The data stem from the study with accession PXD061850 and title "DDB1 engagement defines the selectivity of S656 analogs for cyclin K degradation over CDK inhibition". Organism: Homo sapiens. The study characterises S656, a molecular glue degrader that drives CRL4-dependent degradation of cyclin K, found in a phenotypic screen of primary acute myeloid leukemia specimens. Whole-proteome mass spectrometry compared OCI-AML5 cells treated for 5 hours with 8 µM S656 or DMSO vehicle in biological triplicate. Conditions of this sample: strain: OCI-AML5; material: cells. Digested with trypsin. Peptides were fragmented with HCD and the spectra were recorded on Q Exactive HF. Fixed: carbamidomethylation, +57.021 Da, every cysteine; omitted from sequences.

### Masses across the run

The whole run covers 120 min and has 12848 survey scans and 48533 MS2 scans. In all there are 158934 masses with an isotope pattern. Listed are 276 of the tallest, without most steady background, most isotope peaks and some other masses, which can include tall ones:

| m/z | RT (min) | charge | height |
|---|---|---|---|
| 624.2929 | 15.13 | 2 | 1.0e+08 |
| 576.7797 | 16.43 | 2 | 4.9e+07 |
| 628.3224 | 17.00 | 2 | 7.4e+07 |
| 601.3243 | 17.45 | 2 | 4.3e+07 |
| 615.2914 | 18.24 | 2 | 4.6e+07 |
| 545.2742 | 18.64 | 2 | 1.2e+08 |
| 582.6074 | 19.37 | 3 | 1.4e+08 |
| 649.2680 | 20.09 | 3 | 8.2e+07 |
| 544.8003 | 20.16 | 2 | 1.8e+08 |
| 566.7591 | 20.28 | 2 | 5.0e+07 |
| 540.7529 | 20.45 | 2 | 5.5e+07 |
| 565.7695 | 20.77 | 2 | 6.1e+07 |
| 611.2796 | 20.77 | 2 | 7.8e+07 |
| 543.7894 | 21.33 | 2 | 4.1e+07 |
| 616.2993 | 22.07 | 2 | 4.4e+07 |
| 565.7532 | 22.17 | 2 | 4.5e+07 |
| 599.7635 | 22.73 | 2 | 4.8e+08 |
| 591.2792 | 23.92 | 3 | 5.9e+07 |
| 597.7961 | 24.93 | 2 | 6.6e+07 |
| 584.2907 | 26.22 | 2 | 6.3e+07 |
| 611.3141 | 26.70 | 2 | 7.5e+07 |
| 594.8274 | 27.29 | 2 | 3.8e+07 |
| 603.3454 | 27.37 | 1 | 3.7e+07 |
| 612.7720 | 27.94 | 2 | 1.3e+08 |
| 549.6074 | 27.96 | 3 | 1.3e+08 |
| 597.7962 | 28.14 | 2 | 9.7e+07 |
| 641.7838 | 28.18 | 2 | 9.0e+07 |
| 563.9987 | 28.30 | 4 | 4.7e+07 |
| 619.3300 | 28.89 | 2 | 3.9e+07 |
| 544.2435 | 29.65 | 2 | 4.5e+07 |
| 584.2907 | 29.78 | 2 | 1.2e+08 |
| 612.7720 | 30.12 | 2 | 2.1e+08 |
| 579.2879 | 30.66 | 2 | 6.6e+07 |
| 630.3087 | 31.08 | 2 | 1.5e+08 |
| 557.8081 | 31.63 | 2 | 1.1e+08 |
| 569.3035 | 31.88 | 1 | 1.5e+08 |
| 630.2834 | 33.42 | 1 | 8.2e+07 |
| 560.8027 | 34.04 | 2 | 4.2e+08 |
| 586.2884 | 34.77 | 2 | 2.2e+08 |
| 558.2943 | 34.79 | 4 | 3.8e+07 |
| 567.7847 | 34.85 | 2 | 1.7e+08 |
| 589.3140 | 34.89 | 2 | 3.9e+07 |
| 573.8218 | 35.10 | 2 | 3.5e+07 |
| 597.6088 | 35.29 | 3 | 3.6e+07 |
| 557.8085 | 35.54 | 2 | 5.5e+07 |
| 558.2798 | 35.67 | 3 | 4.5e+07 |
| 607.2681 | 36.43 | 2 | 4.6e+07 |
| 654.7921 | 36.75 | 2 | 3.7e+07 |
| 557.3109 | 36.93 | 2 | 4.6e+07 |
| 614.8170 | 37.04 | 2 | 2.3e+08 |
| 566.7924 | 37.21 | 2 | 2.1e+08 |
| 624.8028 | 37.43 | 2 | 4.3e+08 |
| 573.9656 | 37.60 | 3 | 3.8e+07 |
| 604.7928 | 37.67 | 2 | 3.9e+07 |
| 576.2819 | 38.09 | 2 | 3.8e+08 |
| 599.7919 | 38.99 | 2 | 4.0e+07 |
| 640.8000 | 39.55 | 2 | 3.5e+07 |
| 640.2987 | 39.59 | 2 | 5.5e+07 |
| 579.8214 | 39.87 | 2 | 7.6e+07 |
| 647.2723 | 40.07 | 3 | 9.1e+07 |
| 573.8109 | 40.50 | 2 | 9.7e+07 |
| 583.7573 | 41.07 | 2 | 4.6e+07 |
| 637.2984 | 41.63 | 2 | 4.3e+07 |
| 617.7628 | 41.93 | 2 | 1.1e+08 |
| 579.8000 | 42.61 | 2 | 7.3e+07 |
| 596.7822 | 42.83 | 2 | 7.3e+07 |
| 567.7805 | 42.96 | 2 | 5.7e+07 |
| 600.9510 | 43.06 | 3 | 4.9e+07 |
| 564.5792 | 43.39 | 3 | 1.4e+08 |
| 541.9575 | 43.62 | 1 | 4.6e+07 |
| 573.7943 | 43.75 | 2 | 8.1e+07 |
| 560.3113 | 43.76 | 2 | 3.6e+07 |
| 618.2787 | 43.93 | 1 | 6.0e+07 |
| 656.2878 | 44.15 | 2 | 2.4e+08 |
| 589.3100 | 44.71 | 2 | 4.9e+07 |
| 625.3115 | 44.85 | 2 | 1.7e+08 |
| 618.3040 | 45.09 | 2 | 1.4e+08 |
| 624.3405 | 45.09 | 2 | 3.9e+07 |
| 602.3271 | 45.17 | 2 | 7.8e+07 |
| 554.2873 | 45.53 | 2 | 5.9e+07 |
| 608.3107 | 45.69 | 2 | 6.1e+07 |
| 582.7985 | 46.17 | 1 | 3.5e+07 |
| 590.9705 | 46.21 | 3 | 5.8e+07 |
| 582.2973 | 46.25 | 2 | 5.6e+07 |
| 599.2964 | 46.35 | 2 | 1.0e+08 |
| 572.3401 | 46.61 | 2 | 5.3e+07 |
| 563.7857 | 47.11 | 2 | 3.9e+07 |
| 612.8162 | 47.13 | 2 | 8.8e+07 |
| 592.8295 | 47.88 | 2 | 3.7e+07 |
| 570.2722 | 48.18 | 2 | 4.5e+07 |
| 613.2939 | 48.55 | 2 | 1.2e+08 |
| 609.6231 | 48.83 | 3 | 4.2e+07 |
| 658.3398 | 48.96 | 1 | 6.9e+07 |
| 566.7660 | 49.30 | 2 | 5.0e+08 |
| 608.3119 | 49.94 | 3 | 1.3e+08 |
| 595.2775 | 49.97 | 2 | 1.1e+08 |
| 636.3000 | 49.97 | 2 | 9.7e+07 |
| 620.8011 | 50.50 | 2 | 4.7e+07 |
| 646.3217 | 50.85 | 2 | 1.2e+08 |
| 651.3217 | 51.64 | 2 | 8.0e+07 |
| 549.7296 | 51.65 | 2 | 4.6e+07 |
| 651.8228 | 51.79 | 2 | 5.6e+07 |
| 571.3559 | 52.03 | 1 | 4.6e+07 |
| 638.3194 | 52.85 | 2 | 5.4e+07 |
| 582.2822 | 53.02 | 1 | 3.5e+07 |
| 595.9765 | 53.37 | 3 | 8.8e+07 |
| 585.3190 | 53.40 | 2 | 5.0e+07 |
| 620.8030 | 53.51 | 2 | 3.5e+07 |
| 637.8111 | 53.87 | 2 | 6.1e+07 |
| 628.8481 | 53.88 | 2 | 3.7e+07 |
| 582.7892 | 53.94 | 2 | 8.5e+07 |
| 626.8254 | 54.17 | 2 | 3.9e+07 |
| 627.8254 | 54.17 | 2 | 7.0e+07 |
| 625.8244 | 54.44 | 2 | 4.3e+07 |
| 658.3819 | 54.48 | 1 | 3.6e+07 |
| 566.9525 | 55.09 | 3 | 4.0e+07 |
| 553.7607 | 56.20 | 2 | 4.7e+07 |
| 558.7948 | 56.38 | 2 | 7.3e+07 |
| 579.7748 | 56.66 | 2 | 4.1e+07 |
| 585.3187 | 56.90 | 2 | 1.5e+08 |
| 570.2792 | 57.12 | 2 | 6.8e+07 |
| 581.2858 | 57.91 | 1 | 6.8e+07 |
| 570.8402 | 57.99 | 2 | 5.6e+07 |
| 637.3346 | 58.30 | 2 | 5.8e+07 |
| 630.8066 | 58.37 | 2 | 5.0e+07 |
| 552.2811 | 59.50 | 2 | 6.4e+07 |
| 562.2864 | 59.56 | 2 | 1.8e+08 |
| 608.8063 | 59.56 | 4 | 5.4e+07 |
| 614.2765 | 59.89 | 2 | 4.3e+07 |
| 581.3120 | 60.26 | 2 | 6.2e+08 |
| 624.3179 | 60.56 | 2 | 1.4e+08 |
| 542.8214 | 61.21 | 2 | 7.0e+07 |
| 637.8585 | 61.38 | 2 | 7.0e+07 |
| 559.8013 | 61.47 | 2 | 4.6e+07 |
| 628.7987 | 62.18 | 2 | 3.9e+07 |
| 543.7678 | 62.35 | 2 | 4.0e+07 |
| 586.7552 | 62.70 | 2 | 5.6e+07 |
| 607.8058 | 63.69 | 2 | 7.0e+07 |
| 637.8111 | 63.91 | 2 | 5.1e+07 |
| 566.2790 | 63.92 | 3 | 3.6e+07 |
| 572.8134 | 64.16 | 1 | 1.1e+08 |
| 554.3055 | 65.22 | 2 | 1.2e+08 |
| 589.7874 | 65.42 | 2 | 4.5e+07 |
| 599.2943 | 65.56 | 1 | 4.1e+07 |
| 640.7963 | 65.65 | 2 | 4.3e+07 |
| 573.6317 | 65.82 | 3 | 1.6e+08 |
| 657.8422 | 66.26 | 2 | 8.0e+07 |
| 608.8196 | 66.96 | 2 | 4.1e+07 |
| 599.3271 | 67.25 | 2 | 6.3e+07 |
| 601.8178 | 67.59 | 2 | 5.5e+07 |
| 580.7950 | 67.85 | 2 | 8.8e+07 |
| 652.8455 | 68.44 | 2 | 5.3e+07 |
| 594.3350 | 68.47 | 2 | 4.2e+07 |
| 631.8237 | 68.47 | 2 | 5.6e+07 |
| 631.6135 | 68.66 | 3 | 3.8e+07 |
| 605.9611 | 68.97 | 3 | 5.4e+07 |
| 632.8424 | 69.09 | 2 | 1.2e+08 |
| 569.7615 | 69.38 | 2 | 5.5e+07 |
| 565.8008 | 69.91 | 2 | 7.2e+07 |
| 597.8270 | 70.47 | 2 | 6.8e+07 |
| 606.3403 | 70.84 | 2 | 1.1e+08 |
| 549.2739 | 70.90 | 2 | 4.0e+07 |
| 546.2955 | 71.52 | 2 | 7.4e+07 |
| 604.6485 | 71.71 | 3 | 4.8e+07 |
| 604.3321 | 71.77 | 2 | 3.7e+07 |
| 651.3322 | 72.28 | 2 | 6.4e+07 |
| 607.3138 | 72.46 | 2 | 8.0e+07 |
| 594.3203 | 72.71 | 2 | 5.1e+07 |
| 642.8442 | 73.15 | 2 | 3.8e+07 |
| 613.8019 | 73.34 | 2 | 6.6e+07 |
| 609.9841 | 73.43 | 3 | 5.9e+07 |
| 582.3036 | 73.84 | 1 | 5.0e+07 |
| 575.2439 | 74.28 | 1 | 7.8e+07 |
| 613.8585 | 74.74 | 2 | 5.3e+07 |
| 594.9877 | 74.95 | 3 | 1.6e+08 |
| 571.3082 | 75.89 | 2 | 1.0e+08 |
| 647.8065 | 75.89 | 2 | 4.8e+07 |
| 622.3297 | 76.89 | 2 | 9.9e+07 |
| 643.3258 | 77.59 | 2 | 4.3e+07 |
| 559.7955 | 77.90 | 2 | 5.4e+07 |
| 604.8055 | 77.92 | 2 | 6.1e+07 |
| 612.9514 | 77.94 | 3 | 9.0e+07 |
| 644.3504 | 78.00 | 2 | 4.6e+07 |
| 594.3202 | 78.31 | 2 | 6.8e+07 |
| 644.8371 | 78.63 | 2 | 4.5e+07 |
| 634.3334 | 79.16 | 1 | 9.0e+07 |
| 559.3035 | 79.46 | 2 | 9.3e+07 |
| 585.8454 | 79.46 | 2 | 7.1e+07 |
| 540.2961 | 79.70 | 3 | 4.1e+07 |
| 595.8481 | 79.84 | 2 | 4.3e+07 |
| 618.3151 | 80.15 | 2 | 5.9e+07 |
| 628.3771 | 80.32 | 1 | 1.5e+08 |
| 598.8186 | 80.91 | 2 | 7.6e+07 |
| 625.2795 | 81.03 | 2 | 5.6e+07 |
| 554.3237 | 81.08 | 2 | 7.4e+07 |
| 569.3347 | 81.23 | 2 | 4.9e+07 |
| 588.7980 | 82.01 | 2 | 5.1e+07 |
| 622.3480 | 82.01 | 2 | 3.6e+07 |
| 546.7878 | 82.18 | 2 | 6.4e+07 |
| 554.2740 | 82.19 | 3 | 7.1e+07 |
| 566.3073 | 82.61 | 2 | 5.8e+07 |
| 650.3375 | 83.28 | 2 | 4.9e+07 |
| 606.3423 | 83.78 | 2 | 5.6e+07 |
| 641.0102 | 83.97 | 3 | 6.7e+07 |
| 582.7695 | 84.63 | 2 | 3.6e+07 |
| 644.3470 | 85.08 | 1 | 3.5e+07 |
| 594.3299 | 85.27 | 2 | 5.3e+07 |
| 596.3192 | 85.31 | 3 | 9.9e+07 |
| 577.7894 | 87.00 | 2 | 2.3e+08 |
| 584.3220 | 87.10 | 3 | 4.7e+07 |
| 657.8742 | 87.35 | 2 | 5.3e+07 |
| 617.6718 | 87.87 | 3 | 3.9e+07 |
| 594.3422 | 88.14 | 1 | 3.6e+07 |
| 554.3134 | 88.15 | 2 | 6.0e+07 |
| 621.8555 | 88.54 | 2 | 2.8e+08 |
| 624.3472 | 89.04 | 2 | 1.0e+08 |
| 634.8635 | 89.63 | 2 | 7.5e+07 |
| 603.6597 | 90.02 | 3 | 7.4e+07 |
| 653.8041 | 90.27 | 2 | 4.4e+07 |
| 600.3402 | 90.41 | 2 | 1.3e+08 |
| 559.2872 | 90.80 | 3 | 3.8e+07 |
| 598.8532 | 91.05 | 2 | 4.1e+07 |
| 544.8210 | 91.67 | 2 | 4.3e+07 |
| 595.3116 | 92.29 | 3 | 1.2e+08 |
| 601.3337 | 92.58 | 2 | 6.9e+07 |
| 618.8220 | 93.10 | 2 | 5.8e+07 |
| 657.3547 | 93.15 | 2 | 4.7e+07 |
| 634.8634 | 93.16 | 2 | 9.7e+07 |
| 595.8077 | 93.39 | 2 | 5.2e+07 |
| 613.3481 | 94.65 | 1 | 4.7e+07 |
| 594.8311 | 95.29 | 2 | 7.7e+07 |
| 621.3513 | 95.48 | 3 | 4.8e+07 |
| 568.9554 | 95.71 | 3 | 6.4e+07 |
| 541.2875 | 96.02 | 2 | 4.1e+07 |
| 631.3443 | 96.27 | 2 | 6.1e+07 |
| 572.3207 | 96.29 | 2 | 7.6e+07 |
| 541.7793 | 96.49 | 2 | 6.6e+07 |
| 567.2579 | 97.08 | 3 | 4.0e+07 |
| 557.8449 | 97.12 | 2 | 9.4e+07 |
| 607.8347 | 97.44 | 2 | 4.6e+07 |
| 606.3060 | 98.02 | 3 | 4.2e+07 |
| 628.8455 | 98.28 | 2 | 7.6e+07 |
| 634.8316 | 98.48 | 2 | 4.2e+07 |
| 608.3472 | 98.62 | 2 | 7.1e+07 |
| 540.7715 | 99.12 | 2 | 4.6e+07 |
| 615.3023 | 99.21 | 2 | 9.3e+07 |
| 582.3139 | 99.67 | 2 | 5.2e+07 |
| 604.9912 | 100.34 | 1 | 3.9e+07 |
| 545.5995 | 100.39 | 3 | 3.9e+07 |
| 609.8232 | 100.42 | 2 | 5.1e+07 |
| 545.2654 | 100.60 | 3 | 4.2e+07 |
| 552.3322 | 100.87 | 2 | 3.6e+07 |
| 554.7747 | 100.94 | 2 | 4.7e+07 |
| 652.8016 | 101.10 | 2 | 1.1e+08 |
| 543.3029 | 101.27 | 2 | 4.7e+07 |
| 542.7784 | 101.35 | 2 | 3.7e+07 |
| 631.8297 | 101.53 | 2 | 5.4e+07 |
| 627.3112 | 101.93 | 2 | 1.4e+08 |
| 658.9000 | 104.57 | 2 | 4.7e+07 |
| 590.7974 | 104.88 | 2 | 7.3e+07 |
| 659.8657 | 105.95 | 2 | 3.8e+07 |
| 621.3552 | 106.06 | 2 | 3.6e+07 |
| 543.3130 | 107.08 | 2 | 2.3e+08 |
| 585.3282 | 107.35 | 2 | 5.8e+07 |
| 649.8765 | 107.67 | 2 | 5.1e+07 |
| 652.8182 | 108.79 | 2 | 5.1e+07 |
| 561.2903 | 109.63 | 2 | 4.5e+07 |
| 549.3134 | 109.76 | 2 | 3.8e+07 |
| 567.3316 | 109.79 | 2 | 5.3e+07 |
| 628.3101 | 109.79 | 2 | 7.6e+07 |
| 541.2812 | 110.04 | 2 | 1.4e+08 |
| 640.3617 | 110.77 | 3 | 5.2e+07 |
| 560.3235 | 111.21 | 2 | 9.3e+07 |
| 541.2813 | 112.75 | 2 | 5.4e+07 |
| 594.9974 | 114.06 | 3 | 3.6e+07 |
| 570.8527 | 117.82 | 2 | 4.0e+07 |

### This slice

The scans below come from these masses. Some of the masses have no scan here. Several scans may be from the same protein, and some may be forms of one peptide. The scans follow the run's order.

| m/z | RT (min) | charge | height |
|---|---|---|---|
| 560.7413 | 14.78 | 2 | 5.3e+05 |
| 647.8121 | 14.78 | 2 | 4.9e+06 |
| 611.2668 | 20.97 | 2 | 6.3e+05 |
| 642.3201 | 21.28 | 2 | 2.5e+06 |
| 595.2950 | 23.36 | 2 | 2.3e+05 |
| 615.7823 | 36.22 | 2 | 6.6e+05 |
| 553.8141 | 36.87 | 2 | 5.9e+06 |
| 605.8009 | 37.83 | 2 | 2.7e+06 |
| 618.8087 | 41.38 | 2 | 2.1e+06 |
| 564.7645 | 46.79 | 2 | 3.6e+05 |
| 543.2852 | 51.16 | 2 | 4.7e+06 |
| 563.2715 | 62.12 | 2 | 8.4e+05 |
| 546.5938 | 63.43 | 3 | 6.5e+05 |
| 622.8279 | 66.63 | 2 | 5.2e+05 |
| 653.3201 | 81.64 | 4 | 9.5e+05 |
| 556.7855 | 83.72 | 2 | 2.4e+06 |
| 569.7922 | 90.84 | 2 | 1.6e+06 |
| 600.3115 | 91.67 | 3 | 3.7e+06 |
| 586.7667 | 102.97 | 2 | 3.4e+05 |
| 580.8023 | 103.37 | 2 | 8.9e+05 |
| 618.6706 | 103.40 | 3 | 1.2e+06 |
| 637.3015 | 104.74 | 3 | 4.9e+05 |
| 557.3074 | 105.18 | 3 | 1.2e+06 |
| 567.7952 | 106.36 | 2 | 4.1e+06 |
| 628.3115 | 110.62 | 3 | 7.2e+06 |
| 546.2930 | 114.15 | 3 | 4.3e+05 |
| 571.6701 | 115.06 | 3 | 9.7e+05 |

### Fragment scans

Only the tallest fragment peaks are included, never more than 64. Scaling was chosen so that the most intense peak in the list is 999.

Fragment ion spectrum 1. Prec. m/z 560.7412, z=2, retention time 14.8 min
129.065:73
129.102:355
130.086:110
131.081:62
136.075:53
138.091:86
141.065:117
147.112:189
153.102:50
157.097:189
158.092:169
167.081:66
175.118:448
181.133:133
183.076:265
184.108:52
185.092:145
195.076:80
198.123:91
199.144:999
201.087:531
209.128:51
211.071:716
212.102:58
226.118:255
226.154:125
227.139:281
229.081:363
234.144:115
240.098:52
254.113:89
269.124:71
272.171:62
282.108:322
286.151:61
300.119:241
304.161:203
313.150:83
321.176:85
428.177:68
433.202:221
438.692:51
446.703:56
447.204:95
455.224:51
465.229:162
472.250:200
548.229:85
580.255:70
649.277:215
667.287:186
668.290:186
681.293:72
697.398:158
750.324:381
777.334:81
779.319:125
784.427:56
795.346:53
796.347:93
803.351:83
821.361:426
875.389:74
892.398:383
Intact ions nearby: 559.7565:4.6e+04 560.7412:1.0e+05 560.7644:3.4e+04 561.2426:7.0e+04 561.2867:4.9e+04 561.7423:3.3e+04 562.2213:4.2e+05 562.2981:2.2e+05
Candidate: [+26.0157]-DSAATTDEER
Conf.: 0.85
Ion assignments: 158.092 is y1-NH3; 175.118 is y1; 201.087 is a2; 211.071 is b2-H2O; 229.081 is b2; 282.108 is b3-H2O; 286.151 is y2-H2O; 300.119 is b3; 304.161 is y2; 433.202 is y3; 446.703 is y8++; 548.229 is y4; 649.277 is y5; 750.324 is y6; 803.351 is y7-H2O; 821.361 is y7; 892.398 is y8

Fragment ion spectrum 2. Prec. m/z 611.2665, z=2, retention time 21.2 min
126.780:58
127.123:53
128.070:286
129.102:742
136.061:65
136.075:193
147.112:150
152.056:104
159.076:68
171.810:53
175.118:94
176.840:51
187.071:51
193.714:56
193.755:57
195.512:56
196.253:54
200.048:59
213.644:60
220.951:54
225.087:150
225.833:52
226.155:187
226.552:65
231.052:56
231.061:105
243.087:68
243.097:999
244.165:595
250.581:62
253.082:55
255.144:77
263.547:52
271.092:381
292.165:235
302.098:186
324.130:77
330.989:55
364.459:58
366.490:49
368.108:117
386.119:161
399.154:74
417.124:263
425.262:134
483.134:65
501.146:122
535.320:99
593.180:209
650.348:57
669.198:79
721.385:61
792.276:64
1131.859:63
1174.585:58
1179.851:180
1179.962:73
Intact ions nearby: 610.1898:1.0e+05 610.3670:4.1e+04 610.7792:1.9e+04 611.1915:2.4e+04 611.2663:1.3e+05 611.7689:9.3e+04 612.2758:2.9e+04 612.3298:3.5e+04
Candidate: [+26.0157]-DEDDADYKPK
Conf.: 0.65
Ion assignments: 129.102 is y1-H2O; 136.075 is immonium Y; 147.112 is y1; 159.076 is DA-CO internal; 187.071 is DA internal; 226.155 is y2-H2O; 231.061 is DD internal; 243.097 is a2; 244.165 is y2; 253.082 is b2-H2O; 271.092 is b2; 292.165 is YK internal; 302.098 is DDA internal; 368.108 is b3-H2O; 386.119 is b3; 417.124 is DDAD internal; 483.134 is b4-H2O; 501.146 is b4; 535.320 is y4; 650.348 is y5; 669.198 is b6-H2O; 721.385 is y6

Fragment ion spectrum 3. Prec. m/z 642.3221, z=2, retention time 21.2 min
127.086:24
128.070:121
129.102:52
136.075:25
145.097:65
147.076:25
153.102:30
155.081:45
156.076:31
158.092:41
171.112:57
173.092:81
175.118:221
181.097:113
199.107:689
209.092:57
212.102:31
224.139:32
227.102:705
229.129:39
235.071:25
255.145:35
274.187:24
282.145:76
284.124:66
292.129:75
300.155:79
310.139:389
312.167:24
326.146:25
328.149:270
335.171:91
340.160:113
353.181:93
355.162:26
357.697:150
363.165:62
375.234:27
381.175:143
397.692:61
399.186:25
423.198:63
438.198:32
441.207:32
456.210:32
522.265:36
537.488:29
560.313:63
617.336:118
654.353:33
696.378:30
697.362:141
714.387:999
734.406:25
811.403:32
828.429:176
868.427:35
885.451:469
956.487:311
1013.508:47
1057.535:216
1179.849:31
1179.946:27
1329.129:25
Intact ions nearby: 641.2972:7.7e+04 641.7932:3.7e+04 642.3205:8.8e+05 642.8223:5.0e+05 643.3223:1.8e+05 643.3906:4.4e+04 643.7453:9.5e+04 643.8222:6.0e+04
Candidate: [+26.0157]-EATAGNPGGQTVR
Conf.: 0.85
Ion assignments: 127.086 is PG-CO internal; 128.070 is a1; 145.097 is AT-CO internal; 155.081 is PG internal; 158.092 is y1-NH3; 173.092 is AT internal; 175.118 is y1; 199.107 is a2; 209.092 is b2-H2O; 212.102 is NP internal; 227.102 is b2; 274.187 is y2; 300.155 is a3; 310.139 is b3-H2O; 326.146 is GNPG internal; 328.149 is b3; 340.160 is AGNP internal; 357.697 is y7++; 375.234 is y3; 381.175 is b4-H2O; 399.186 is b4; 438.198 is b5-H2O; 441.207 is PGGQT internal; 456.210 is b5; 560.313 is y5; 617.336 is y6; 696.378 is y7-H2O; 697.362 is y7-NH3; 714.387 is y7; 811.403 is y8-NH3; 828.429 is y8; 868.427 is y9-NH3; 885.451 is y9; 956.487 is y10; 1057.535 is y11

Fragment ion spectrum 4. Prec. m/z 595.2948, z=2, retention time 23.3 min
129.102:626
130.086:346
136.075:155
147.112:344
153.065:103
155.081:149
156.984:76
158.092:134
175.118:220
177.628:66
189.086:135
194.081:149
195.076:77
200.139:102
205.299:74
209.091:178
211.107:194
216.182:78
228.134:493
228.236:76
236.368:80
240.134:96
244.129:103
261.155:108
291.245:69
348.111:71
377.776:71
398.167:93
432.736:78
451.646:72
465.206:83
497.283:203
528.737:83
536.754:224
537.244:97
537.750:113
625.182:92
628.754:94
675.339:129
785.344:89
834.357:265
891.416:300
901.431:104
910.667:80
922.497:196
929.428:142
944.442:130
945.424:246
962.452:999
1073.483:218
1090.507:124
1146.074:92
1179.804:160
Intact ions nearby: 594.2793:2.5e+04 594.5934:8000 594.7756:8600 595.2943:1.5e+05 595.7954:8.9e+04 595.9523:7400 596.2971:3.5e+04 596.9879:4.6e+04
Candidate: VQATDREENK
Conf.: 0.99
Ion assignments: 129.102 is y1-H2O; 130.086 is y1-NH3; 147.112 is y1; 200.139 is a2; 211.107 is b2-NH3; 228.134 is b2; 244.129 is y2-NH3; 261.155 is y2; 536.754 is y9-H2O++; 537.244 is y9-NH3++; 537.750 is y9-NH3++ isotope; 675.339 is y5; 891.416 is y7; 901.431 is a8; 929.428 is b8; 944.442 is y8-H2O; 945.424 is y8-NH3; 962.452 is y8; 1073.483 is y9-NH3; 1090.507 is y9

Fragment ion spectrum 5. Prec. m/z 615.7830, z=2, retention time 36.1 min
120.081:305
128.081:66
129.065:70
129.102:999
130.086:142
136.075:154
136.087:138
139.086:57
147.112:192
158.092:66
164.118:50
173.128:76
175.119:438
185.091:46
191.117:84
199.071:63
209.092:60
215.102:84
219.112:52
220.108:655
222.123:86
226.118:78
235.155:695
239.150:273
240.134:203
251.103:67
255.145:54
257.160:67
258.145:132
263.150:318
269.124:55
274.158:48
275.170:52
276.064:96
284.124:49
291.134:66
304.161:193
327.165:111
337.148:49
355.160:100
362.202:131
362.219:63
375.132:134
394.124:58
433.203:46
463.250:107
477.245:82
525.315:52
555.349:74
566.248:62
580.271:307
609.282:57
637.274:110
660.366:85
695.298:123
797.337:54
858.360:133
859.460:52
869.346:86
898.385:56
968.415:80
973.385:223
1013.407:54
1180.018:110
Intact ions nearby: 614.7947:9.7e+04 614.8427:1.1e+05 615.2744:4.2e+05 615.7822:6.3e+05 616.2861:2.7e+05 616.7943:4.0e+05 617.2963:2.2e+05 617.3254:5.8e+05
Candidate: [+26.0157]-VHVDCMTSQK
Conf.: 0.85
Ion assignments: 129.102 is y1-H2O; 130.086 is y1-NH3; 147.112 is y1; 235.155 is a2; 257.160 is y2-H2O; 258.145 is y2-NH3; 263.150 is b2; 275.170 is y2; 362.202 is y3; 362.219 is b3; 375.132 is VDC internal; 463.250 is y4; 477.245 is b4; 609.282 is a5; 637.274 is b5; 869.346 is y7; 968.415 is y8

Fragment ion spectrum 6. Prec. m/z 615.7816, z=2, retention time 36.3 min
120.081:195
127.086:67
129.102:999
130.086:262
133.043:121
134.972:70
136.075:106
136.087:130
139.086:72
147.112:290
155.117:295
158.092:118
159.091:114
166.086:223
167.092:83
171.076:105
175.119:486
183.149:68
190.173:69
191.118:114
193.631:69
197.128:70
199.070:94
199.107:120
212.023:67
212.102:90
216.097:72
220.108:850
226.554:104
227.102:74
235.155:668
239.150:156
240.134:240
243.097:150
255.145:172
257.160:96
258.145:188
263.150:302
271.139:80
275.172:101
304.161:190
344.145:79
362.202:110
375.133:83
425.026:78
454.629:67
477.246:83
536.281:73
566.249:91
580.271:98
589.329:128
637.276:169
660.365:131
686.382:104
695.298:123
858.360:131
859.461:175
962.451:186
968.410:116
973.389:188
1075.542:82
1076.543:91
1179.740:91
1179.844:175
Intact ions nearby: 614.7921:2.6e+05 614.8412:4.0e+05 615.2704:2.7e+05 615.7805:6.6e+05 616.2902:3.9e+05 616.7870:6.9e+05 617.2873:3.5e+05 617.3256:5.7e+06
The same precursor as scan 5 and at about the same time. Shared peaks include scan 5's b2, b4, b5, y1, y2, y3 and y8.
Candidate: [+26.0157]-VHVDCMTSQK
Conf.: 0.85
Ion assignments: 129.102 is y1-H2O; 130.086 is y1-NH3; 133.043 is immonium C(cam); 147.112 is y1; 235.155 is a2; 257.160 is y2-H2O; 258.145 is y2-NH3; 263.150 is b2; 275.172 is y2; 362.202 is y3; 375.133 is VDC internal; 477.246 is b4; 637.276 is b5; 968.410 is y8

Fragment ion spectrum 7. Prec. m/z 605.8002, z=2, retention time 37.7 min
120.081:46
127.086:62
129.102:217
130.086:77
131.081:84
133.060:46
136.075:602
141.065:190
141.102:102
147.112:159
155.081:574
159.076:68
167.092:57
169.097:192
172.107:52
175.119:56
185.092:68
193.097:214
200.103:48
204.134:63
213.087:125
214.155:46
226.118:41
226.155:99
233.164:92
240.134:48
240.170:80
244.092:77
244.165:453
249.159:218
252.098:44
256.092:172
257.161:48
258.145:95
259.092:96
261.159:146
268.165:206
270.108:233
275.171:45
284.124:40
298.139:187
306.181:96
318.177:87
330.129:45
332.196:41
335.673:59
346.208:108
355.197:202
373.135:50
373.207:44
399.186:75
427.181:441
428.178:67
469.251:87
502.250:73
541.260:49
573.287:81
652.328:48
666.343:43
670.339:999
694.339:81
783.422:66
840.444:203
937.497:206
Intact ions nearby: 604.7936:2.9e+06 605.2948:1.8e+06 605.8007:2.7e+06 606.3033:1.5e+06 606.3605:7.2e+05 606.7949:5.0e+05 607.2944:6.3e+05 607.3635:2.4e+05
Candidate: ASDPGLPAEEPK
Conf.: 0.99
Ion assignments: 129.102 is y1-H2O; 130.086 is y1-NH3; 131.081 is a2; 141.065 is b2-H2O; 147.112 is y1; 159.076 is b2; 226.155 is y2-H2O; 244.165 is y2; 256.092 is b3-H2O; 268.165 is PGL internal; 270.108 is DPG internal; 298.139 is PAE internal; 330.129 is AEE internal; 335.673 is y6++; 355.197 is y3-H2O; 373.207 is y3; 427.181 is PAEE internal; 428.178 is b5; 469.251 is y9++; 502.250 is y4; 541.260 is b6; 573.287 is y5; 652.328 is y6-H2O; 670.339 is y6; 783.422 is y7; 840.444 is y8; 937.497 is y9

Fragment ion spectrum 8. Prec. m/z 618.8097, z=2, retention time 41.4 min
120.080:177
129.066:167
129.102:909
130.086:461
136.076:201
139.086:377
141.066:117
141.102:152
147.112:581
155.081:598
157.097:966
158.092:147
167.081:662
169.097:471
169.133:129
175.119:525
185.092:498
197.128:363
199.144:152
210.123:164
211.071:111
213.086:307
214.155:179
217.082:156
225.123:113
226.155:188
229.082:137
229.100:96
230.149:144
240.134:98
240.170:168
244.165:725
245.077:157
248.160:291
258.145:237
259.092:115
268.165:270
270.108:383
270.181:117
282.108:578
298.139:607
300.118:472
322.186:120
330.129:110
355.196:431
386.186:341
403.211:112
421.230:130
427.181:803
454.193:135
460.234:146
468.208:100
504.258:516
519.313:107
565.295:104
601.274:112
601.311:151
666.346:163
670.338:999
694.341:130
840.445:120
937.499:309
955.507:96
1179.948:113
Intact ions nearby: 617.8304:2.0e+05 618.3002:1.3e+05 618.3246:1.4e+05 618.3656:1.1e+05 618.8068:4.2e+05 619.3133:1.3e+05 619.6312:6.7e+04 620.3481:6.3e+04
Against scan 7, this peptide measures about 26.02 Da heavier. Shared peaks include scan 7's y1, y2, y6, y8 and y9. Shifted by that mass: that scan's b2 to 185.092, b5 to 454.193.
Candidate: [+26.0157]-ASDPGLPAEEPK
Conf.: 0.90
Ion assignments: 129.102 is y1-H2O; 130.086 is y1-NH3; 147.112 is y1; 157.097 is a2; 167.081 is b2-H2O; 185.092 is b2; 226.155 is y2-H2O; 244.165 is y2; 268.165 is PGL internal; 270.108 is DPG internal; 282.108 is b3-H2O; 298.139 is PAE internal; 300.118 is b3; 330.129 is AEE internal; 355.196 is y3-H2O; 427.181 is PAEE internal; 454.193 is b5; 565.295 is PGLPAE internal; 670.338 is y6; 840.445 is y8; 937.499 is y9

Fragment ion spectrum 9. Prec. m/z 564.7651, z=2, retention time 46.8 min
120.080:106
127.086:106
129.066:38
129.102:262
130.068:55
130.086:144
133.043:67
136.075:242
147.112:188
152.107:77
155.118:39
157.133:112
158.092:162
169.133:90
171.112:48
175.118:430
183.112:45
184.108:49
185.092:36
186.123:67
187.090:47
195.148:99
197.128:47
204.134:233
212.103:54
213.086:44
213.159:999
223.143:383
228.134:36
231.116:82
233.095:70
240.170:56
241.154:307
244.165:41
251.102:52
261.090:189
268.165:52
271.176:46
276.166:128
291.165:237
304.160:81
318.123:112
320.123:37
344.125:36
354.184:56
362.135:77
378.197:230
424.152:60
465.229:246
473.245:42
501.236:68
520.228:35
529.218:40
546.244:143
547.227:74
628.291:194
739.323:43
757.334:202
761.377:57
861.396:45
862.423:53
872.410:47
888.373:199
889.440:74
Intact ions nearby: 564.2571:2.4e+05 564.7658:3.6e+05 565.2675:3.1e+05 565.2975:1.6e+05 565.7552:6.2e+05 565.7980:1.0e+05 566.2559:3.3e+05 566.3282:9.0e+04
Candidate: [+26.0157]-ITMEYSSSGK
Conf.: 0.90
Ion assignments: 129.102 is y1-H2O; 130.086 is y1-NH3; 136.075 is immonium Y; 147.112 is y1; 186.123 is y2-H2O; 204.134 is y2; 213.159 is a2; 223.143 is b2-H2O; 233.095 is TM internal; 241.154 is b2; 251.102 is YS internal; 261.090 is ME internal; 291.165 is y3; 344.125 is TME-H2O internal; 354.184 is b3-H2O; 362.135 is TME internal; 378.197 is y4; 424.152 is MEY internal; 465.229 is y5; 501.236 is b4; 628.291 is y6; 739.323 is y7-H2O; 757.334 is y7; 888.373 is y8

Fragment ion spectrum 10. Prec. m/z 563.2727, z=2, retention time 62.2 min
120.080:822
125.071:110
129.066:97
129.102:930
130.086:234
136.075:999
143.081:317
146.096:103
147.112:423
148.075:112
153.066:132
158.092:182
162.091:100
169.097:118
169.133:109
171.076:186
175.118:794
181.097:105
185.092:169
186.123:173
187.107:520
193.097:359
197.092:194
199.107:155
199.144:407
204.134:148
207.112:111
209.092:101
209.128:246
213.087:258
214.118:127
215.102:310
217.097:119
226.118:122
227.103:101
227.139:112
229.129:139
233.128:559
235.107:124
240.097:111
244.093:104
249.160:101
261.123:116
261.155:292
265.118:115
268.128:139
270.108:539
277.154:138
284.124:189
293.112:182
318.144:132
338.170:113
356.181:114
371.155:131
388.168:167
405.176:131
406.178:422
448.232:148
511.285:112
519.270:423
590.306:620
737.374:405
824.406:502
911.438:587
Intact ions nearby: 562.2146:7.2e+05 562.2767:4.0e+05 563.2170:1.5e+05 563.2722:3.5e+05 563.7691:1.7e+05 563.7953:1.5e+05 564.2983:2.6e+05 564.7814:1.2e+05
Candidate: [+26.0157]-TSSSFAAAMAR
Conf.: 0.85
Ion assignments: 120.080 is immonium F; 158.092 is y1-NH3; 175.118 is y1; 187.107 is a2; 197.092 is b2-H2O; 214.118 is AAA internal; 215.102 is b2; 229.129 is y2-NH3; 284.124 is b3-H2O; 371.155 is b4-H2O; 448.232 is y4; 519.270 is y5; 590.306 is y6; 737.374 is y7; 824.406 is y8; 911.438 is y9

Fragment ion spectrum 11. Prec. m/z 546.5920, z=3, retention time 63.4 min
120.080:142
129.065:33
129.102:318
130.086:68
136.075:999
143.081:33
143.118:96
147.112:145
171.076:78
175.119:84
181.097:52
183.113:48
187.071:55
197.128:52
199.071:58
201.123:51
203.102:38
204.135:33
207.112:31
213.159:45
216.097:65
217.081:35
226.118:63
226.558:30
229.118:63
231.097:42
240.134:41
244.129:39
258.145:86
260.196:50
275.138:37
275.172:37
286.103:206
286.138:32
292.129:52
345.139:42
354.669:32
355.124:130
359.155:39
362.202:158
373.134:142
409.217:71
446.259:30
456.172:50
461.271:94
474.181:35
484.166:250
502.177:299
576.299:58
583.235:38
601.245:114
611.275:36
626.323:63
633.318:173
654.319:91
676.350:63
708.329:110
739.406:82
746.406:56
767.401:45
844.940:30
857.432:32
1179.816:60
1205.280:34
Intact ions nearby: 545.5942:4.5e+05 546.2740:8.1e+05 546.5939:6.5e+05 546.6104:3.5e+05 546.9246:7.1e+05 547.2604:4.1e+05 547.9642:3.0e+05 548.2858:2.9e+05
Candidate: [+26.0157]-SGDSEVYQLGDVSQK
Conf.: 0.90
Ion assignments: 129.102 is y1-H2O; 130.086 is y1-NH3; 136.075 is immonium Y; 143.081 is a2; 147.112 is y1; 171.076 is b2; 199.071 is SE-H2O internal; 201.123 is EV-CO internal; 216.097 is SQ internal; 217.081 is SE internal; 229.118 is EV internal; 258.145 is y2-NH3; 275.172 is y2; 286.103 is b3; 286.138 is LGD internal; 292.129 is YQ internal; 345.139 is a4; 355.124 is b4-H2O; 359.155 is GDVS internal; 362.202 is y3; 373.134 is b4; 461.271 is y4; 474.181 is a5; 484.166 is b5-H2O; 502.177 is b5; 576.299 is y5; 583.235 is b6-H2O; 601.245 is b6; 633.318 is y6; 746.406 is y7; 857.432 is y8-NH3

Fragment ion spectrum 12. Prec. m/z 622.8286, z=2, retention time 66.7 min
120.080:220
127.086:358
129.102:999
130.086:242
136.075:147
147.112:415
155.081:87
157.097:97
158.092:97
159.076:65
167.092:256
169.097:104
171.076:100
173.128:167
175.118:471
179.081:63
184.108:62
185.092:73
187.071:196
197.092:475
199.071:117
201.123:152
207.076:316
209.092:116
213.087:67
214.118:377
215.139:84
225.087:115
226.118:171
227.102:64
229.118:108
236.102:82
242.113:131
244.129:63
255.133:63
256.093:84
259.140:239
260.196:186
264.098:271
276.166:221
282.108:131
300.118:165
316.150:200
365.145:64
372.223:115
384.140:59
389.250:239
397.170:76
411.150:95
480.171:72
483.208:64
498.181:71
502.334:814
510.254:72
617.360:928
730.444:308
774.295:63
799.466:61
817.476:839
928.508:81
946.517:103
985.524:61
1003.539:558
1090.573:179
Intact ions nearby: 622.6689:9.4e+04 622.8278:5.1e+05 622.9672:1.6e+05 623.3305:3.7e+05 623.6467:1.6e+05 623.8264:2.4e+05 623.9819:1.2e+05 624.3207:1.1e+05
Candidate: [+26.0157]-QSGESIDIITR
Conf.: 0.80
Ion assignments: 127.086 is a1; 155.081 is b1; 158.092 is y1-NH3; 159.076 is GE-CO internal; 173.128 is SI-CO internal; 175.118 is y1; 187.071 is GE internal; 201.123 is SI internal; 214.118 is a2; 215.139 is IT internal; 225.087 is b2-NH3; 229.118 is ID internal; 242.113 is b2; 259.140 is y2-NH3; 276.166 is y2; 282.108 is b3-NH3; 316.150 is SID internal; 372.223 is y3-NH3; 389.250 is y3; 411.150 is b4-NH3; 498.181 is b5-NH3; 502.334 is y4; 617.360 is y5; 730.444 is y6; 799.466 is y7-H2O; 817.476 is y7; 928.508 is y8-H2O; 946.517 is y8; 985.524 is y9-H2O; 1003.539 is y9; 1090.573 is y10

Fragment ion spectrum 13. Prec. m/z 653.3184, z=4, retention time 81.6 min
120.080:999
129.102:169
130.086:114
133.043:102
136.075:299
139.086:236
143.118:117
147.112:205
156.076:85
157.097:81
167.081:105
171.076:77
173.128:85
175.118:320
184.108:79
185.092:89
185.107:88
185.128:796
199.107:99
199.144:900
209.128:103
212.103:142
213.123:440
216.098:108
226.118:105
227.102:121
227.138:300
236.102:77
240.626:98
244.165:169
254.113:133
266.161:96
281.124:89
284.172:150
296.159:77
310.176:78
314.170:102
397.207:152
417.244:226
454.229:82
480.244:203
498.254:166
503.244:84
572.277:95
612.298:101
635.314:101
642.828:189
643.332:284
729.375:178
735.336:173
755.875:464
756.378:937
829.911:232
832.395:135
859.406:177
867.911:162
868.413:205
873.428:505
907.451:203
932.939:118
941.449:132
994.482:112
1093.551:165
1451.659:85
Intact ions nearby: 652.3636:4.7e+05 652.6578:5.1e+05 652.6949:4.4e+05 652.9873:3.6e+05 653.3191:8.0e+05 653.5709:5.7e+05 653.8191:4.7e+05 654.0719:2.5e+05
Candidate: [+26.0157]-SLSTTNVFACSDRPTVIYSSNHK
Conf.: 0.35
Ion assignments: 120.080 is immonium F; 129.102 is y1-H2O; 130.086 is y1-NH3; 133.043 is immonium C(cam); 136.075 is immonium Y; 147.112 is y1; 199.107 is PT internal; 199.144 is a2; 209.128 is b2-H2O; 216.098 is TN internal; 227.138 is b2; 266.161 is y2-H2O; 284.172 is y2; 296.159 is b3-H2O; 314.170 is b3; 397.207 is b4-H2O; 498.254 is b5-H2O; 572.277 is y5; 612.298 is b6-H2O; 729.375 is b7; 735.336 is y6; 832.395 is b15++; 867.911 is y15++; 868.413 is y15++ isotope; 932.939 is y16-NH3++; 941.449 is y16++

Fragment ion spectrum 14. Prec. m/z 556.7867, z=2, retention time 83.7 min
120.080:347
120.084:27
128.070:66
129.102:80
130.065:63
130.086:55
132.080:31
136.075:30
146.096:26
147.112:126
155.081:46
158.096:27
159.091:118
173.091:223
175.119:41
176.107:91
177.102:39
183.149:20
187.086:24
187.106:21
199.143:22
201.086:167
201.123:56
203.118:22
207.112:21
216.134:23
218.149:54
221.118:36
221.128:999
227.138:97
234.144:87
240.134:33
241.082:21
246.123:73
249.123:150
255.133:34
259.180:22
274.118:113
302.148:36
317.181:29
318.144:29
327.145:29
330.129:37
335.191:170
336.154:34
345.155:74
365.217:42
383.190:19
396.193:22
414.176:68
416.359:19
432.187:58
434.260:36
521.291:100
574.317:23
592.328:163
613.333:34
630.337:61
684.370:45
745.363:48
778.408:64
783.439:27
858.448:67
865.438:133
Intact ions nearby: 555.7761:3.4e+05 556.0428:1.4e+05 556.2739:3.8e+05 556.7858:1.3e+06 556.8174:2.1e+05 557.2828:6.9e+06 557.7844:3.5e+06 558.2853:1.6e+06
Candidate: AEEVATFFAK
Conf.: 0.99
Ion assignments: 120.080 is immonium F; 129.102 is y1-H2O; 130.086 is y1-NH3; 147.112 is y1; 173.091 is a2; 201.086 is b2; 201.123 is y2-NH3; 218.149 is y2; 330.129 is b3; 365.217 is y3; 396.193 is TFF internal; 613.333 is y5; 684.370 is y6; 783.439 is y7
Another precursor seems to contribute: TFSWASVTSK/2 at m/z 557.28, with 234.144 is y2; 249.123 is b2; 335.191 is y3; 336.154 is b3; 434.260 is y4; 521.291 is y5; 592.328 is y6; 778.408 is y7; 865.438 is y8

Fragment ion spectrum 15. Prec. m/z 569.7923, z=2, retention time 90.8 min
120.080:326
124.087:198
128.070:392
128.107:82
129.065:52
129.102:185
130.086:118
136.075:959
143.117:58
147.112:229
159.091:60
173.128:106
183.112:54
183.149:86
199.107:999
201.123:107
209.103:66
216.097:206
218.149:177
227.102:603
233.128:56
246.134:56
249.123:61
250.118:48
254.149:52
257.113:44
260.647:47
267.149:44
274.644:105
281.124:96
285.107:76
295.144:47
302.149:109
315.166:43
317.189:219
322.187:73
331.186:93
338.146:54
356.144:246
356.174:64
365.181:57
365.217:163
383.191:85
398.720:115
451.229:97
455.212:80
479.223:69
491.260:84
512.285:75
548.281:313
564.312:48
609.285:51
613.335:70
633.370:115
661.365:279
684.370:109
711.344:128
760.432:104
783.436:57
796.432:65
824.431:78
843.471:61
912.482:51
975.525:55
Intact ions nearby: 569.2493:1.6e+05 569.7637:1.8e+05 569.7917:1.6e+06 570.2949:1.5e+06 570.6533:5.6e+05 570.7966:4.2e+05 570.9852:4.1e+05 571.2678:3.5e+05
Relative to scan 14, the neutral mass is about 26.01 Da heavier. Shared peaks include scan 14's y1, y2, y3, y5, y6 and y7. Shifted by that mass: scan 14's b2 to 227.102, b3 to 356.144.
Candidate: [+26.0157]-AEEVATFFAK
Conf.: 0.85
Ion assignments: 120.080 is immonium F; 129.102 is y1-H2O; 130.086 is y1-NH3; 147.112 is y1; 199.107 is a2; 201.123 is y2-NH3; 218.149 is y2; 227.102 is b2; 356.144 is b3; 365.217 is y3; 455.212 is b4; 512.285 is y4; 609.285 is b6-H2O; 613.335 is y5; 684.370 is y6; 783.436 is y7; 912.482 is y8

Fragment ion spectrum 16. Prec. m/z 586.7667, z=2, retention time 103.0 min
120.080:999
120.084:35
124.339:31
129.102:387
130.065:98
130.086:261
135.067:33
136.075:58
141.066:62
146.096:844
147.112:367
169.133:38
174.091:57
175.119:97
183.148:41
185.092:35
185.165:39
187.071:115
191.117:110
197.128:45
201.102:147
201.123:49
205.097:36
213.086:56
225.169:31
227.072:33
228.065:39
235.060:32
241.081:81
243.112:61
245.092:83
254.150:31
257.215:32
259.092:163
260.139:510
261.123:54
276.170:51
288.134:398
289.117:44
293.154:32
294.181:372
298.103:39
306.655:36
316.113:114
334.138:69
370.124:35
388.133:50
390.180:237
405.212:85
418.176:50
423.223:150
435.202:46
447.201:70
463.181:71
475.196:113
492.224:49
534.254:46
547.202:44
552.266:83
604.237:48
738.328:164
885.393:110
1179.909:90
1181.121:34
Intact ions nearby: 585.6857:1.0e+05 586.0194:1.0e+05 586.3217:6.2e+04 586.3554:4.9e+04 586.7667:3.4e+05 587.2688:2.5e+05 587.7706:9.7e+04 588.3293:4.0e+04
Candidate: [+26.0157]-FNFGEEEFK
Conf.: 0.90
Ion assignments: 120.080 is immonium F; 129.102 is y1-H2O; 130.086 is y1-NH3; 146.096 is a1; 147.112 is y1; 174.091 is b1; 187.071 is GE internal; 205.097 is FG internal; 241.081 is EE-H2O internal; 259.092 is EE internal; 260.139 is a2; 276.170 is y2-H2O; 288.134 is b2; 294.181 is y2; 298.103 is GEE-H2O internal; 316.113 is GEE internal; 334.138 is FGE internal; 370.124 is EEE-H2O internal; 388.133 is EEE internal; 405.212 is y3-H2O; 418.176 is b3-NH3; 423.223 is y3; 435.202 is b3; 463.181 is FGEE internal; 475.196 is b4-NH3; 492.224 is b4; 534.254 is y4-H2O; 552.266 is y4; 604.237 is b5-NH3; 738.328 is y6; 885.393 is y7

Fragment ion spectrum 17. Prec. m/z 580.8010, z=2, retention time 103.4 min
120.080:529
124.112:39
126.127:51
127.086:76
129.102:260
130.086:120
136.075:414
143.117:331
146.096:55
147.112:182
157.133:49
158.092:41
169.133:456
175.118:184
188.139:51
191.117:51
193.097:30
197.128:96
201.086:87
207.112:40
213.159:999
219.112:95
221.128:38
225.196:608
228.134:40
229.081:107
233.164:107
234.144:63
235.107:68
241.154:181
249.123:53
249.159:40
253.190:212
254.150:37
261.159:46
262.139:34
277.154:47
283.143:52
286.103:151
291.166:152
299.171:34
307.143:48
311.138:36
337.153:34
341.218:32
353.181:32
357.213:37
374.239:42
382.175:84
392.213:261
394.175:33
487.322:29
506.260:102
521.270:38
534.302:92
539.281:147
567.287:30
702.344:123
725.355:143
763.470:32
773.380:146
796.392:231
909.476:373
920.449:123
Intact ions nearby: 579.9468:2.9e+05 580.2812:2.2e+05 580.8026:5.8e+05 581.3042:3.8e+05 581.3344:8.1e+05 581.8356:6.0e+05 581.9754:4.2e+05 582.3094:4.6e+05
Candidate: [+26.0157]-TIFAYFTGSK
Conf.: 0.85
Ion assignments: 120.080 is immonium F; 129.102 is y1-H2O; 130.086 is y1-NH3; 136.075 is immonium Y; 147.112 is y1; 191.117 is FA-CO internal; 207.112 is AY-CO internal; 213.159 is a2; 219.112 is FA internal; 221.128 is FT-CO internal; 233.164 is IF-CO internal; 234.144 is y2; 235.107 is AY internal; 241.154 is b2; 249.123 is FT internal; 261.159 is IF internal; 283.143 is YF-CO internal; 291.166 is y3; 311.138 is YF internal; 382.175 is FAY internal; 392.213 is y4; 521.270 is y5-H2O; 539.281 is y5; 702.344 is y6; 773.380 is y7; 920.449 is y8

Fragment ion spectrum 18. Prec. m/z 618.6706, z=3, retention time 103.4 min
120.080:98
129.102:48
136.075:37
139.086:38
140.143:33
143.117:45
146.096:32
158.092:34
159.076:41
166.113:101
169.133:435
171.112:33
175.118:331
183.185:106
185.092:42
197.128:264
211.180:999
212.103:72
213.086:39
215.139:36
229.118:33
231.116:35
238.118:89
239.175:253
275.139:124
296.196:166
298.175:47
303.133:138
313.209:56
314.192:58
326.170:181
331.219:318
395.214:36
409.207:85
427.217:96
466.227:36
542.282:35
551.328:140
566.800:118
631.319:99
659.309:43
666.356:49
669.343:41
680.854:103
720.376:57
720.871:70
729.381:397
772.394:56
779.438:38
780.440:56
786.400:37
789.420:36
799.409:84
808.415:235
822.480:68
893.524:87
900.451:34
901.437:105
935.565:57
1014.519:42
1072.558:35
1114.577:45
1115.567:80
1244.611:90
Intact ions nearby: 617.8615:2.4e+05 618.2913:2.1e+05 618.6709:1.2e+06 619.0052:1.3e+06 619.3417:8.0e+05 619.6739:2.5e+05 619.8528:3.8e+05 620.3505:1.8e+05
Candidate: [+26.0157]-VLGTPVETIELTEDRR
Conf.: 0.85
Ion assignments: 143.117 is LG-CO internal; 158.092 is y1-NH3; 159.076 is GT internal; 166.113 is y2++; 169.133 is PV-CO internal; 171.112 is LG internal; 175.118 is y1; 197.128 is PV internal; 211.180 is a2; 215.139 is TI internal; 229.118 is VE internal; 239.175 is b2; 296.196 is b3; 298.175 is TPV internal; 313.209 is y2-H2O; 314.192 is y2-NH3; 326.170 is PVE internal; 331.219 is y2; 395.214 is y6++; 427.217 is TPVE internal; 566.800 is y9++; 631.319 is y10++; 659.309 is y5-NH3; 669.343 is PVETIE internal; 680.854 is y11++; 720.376 is y12-H2O++; 720.871 is y12-NH3++; 729.381 is y12++; 772.394 is y6-NH3; 789.420 is y6; 799.409 is y14-H2O++; 808.415 is y14++; 900.451 is y7-H2O; 901.437 is y7-NH3; 1014.519 is y8-NH3; 1114.577 is y9-H2O; 1115.567 is y9-NH3; 1244.611 is y10-NH3

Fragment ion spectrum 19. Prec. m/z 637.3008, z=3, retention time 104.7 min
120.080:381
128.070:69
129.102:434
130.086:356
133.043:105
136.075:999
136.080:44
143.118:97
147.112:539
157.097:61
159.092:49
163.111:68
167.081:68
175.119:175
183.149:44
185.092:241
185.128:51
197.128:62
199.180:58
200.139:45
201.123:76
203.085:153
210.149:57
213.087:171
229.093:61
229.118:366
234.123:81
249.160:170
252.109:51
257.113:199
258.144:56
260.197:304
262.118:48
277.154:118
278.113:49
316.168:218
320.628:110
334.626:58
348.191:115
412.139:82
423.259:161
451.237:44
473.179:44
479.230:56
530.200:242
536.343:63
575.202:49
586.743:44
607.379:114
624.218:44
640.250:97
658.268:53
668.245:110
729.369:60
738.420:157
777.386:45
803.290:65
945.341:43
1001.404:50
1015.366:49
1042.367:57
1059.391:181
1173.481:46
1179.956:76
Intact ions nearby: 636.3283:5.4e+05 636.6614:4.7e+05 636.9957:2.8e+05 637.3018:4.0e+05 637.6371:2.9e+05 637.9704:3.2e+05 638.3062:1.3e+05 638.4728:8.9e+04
Candidate: [+26.0157]-TECNHYNNIMALYLK
Conf.: 0.80
Ion assignments: 128.070 is b1; 129.102 is y1-H2O; 130.086 is y1-NH3; 133.043 is immonium C(cam); 136.075 is immonium Y; 147.112 is y1; 185.128 is AL internal; 203.085 is MA internal; 229.093 is NN internal; 229.118 is a2; 249.160 is LY-CO internal; 252.109 is NH internal; 257.113 is b2; 260.197 is y2; 277.154 is LY internal; 278.113 is YN internal; 316.168 is IMA internal; 334.626 is b5++; 348.191 is ALY internal; 412.139 is CNH internal; 423.259 is y3; 473.179 is b7++; 479.230 is MALY internal; 530.200 is b8++; 536.343 is y4; 575.202 is CNHY internal; 586.743 is b9++; 607.379 is y5; 640.250 is a5; 668.245 is b5; 738.420 is y6; 1042.367 is b8-NH3; 1059.391 is b8

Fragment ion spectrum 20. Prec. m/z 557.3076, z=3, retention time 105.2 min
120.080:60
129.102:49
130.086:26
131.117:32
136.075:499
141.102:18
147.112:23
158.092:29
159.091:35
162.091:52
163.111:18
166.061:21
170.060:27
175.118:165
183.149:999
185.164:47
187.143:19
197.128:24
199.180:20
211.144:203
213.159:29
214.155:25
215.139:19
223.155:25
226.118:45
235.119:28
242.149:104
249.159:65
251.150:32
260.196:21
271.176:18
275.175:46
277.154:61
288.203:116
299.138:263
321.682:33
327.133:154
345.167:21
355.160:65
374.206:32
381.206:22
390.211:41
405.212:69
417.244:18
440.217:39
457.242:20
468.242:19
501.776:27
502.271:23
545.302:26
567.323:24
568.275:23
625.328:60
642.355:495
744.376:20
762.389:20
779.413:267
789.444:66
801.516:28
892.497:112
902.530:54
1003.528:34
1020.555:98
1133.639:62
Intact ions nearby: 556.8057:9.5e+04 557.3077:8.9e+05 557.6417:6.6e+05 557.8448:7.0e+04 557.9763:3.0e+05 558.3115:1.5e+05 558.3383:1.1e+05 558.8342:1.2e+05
Candidate: [+26.0157]-ALYYLQIHPQELR
Conf.: 0.85
Ion assignments: 136.075 is immonium Y; 158.092 is y1-NH3; 175.118 is y1; 183.149 is a2; 211.144 is b2; 214.155 is LQ-CO internal; 223.155 is IH-CO internal; 226.118 is PQ internal; 235.119 is HP internal; 242.149 is LQ internal; 249.159 is LY-CO internal; 251.150 is IH internal; 271.176 is y2-NH3; 277.154 is LY internal; 288.203 is y2; 299.138 is YY-CO internal; 321.682 is y5++; 327.133 is YY internal; 355.160 is PQE internal; 374.206 is b3; 381.206 is y6-H2O++; 390.211 is y6++; 405.212 is YLQ internal; 417.244 is y3; 440.217 is LYY internal; 468.242 is PQEL internal; 501.776 is y8-H2O++; 502.271 is y8-NH3++; 545.302 is y4; 567.323 is y9++; 568.275 is YYLQ internal; 625.328 is y5-NH3; 642.355 is y5; 762.389 is y6-NH3; 779.413 is y6; 892.497 is y7; 1003.528 is y8-NH3; 1020.555 is y8; 1133.639 is y9

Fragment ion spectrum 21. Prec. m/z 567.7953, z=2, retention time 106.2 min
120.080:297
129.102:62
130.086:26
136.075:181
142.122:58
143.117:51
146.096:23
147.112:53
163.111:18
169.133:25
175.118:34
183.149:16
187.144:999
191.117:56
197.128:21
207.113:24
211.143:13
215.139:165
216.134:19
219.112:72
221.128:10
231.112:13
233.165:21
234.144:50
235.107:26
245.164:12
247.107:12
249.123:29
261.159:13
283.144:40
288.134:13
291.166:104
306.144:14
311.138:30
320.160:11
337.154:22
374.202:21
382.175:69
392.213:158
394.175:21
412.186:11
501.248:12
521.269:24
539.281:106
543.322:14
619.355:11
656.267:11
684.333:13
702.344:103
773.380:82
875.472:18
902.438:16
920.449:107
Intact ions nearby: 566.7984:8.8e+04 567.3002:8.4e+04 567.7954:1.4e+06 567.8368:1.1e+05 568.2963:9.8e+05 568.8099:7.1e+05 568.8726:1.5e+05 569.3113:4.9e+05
Against scan 17, this peptide measures about 26.01 Da lighter. Recurring here: that scan's y1, y2, y3, y4, y5, y6, y7 and y8. Moved by the same mass: that scan's b2 to 215.139.
Candidate: TIFAYFTGSK
Conf.: 0.99
Ion assignments: 120.080 is immonium F; 129.102 is y1-H2O; 130.086 is y1-NH3; 136.075 is immonium Y; 147.112 is y1; 187.144 is a2; 191.117 is FA-CO internal; 197.128 is b2-H2O; 207.113 is AY-CO internal; 215.139 is b2; 216.134 is y2-H2O; 219.112 is FA internal; 221.128 is FT-CO internal; 231.112 is FT-H2O internal; 233.165 is IF-CO internal; 234.144 is y2; 235.107 is AY internal; 249.123 is FT internal; 261.159 is IF internal; 283.144 is YF-CO internal; 288.134 is FTG-H2O internal; 291.166 is y3; 306.144 is FTG internal; 311.138 is YF internal; 374.202 is y4-H2O; 382.175 is FAY internal; 392.213 is y4; 394.175 is YFT-H2O internal; 412.186 is YFT internal; 521.269 is y5-H2O; 539.281 is y5; 684.333 is y6-H2O; 702.344 is y6; 773.380 is y7; 902.438 is y8-H2O; 920.449 is y8

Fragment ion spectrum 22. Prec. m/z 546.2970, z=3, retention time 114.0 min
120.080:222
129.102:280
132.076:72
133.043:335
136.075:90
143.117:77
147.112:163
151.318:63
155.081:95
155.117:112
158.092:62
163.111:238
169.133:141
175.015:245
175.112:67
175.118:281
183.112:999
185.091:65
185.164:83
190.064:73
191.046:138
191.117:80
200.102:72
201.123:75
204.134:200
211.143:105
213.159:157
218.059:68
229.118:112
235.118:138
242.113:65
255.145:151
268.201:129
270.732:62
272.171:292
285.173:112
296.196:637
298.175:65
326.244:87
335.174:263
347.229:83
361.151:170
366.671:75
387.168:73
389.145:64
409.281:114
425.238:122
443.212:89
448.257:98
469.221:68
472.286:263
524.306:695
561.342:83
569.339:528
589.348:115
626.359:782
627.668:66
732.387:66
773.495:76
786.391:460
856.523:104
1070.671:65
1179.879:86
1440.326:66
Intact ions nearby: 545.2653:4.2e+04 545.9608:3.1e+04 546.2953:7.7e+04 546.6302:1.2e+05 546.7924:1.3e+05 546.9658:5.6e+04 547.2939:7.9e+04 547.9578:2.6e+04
Candidate: [+26.0157]-VGILDVDLCGPSIPR
Conf.: 0.90
Ion assignments: 133.043 is immonium C(cam); 155.081 is GP internal; 155.117 is a2; 158.092 is y1-NH3; 175.118 is y1; 183.112 is b2; 185.091 is PS internal; 190.064 is CG-CO internal; 201.123 is SI internal; 211.143 is IP internal; 218.059 is CG internal; 229.118 is LD internal; 242.113 is GPS internal; 255.145 is y2-NH3; 268.201 is a3; 272.171 is y2; 285.173 is y5++; 296.196 is b3; 298.175 is PSI internal; 389.145 is DLC internal; 409.281 is b4; 443.212 is LDVD internal; 472.286 is y4; 524.306 is b5; 569.339 is y5; 626.359 is y6; 786.391 is y7

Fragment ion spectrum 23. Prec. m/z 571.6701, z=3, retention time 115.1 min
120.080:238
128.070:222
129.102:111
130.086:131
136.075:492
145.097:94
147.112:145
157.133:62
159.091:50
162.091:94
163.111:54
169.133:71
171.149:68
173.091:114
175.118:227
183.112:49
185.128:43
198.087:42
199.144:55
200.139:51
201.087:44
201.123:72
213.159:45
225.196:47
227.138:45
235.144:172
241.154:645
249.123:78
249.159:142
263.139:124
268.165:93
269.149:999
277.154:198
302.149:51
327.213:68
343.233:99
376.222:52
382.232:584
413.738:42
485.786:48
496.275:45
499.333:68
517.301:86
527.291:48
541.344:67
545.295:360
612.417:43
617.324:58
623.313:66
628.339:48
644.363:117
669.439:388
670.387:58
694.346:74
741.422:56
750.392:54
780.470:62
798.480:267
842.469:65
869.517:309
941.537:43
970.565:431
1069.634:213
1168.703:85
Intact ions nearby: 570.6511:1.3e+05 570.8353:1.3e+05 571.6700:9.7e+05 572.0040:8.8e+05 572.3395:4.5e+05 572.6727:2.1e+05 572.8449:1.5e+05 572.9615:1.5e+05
Candidate: [+26.0157]-LEIYVVTAEGLRPVK
Conf.: 0.90
Ion assignments: 129.102 is y1-H2O; 130.086 is y1-NH3; 136.075 is immonium Y; 145.097 is TA-CO internal; 147.112 is y1; 171.149 is VV-CO internal; 173.091 is TA internal; 183.112 is VT-H2O internal; 199.144 is VV internal; 201.087 is AE internal; 201.123 is VT internal; 235.144 is YV-CO internal; 241.154 is a2; 249.159 is IY-CO internal; 263.139 is YV internal; 269.149 is b2; 277.154 is IY internal; 327.213 is GLR internal; 343.233 is y3; 376.222 is IYV internal; 382.232 is b3; 485.786 is y9++; 499.333 is y4; 517.301 is a4; 545.295 is b4; 612.417 is y5; 644.363 is b5; 669.439 is y6; 780.470 is y7-H2O; 798.480 is y7; 869.517 is y8; 970.565 is y9; 1069.634 is y10; 1168.703 is y11

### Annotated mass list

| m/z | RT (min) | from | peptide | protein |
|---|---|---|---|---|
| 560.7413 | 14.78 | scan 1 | [+26.0157]-DSAATTDEER | DDB1 |
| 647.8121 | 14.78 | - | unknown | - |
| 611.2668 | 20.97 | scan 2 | [+26.0157]-DEDDADYKPK (uncertain) | TOP1, if the peptide is right |
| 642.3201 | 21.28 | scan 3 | [+26.0157]-EATAGNPGGQTVR | CAD |
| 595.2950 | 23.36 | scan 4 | VQATDREENK | TOP1 |
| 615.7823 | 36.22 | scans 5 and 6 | [+26.0157]-VHVDCMTSQK | CAD |
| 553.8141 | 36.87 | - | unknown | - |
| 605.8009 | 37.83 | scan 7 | ASDPGLPAEEPK | CAD |
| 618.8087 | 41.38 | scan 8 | [+26.0157]-ASDPGLPAEEPK | CAD |
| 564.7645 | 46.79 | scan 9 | [+26.0157]-ITMEYSSSGK | GRSF1 |
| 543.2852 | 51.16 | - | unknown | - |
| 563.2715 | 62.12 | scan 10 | [+26.0157]-TSSSFAAAMAR | CAD |
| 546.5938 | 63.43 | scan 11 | [+26.0157]-SGDSEVYQLGDVSQK | SSBP1 |
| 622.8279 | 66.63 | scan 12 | [+26.0157]-QSGESIDIITR (uncertain) | DDB1, if the peptide is right |
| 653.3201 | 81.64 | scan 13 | [+26.0157]-SLSTTNVFACSDRPTVIYSSNHK (only a guess) | DDB1, if the peptide is right |
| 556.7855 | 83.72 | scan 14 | AEEVATFFAK | TOP1 |
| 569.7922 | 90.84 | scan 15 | [+26.0157]-AEEVATFFAK | TOP1 |
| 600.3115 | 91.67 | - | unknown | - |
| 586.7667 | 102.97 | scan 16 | [+26.0157]-FNFGEEEFK | DDX1 |
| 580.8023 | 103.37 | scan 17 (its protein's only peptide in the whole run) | [+26.0157]-TIFAYFTGSK | TXNDC17 (rests on one peptide) |
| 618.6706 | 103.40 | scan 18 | [+26.0157]-VLGTPVETIELTEDRR | CAD |
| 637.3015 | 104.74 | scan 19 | [+26.0157]-TECNHYNNIMALYLK (uncertain) | DDB1, if the peptide is right |
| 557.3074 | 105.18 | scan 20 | [+26.0157]-ALYYLQIHPQELR | DDB1 |
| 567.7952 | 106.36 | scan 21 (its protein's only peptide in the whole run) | TIFAYFTGSK | TXNDC17 (rests on one peptide) |
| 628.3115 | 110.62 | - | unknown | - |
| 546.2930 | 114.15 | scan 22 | [+26.0157]-VGILDVDLCGPSIPR | NUBP2 |
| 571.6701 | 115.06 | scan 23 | [+26.0157]-LEIYVVTAEGLRPVK | DDB1 |

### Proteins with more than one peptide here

- Scans 1, 20 and 23: 3 peptides of DNA damage-binding protein 1 (DDB1, Q16531). These scans cover residues 39-53, 515-527 and 980-989 of its 1140 residues. Scans 12, 13 and 19 may belong here too.
- Scans 3, 5, 6, 7, 8, 10 and 18: 5 peptides of Multifunctional protein CAD (CAD, P27708). These scans cover residues 359-371, 501-516, 1451-1460, 1858-1869 and 1976-1986 of its 2225 residues.
- Scans 4, 14 and 15: 2 peptides of DNA topoisomerase 1 (TOP1, P11387). These scans cover residues 253-262 and 703-712 of its 765 residues. Scan 2 may belong here too.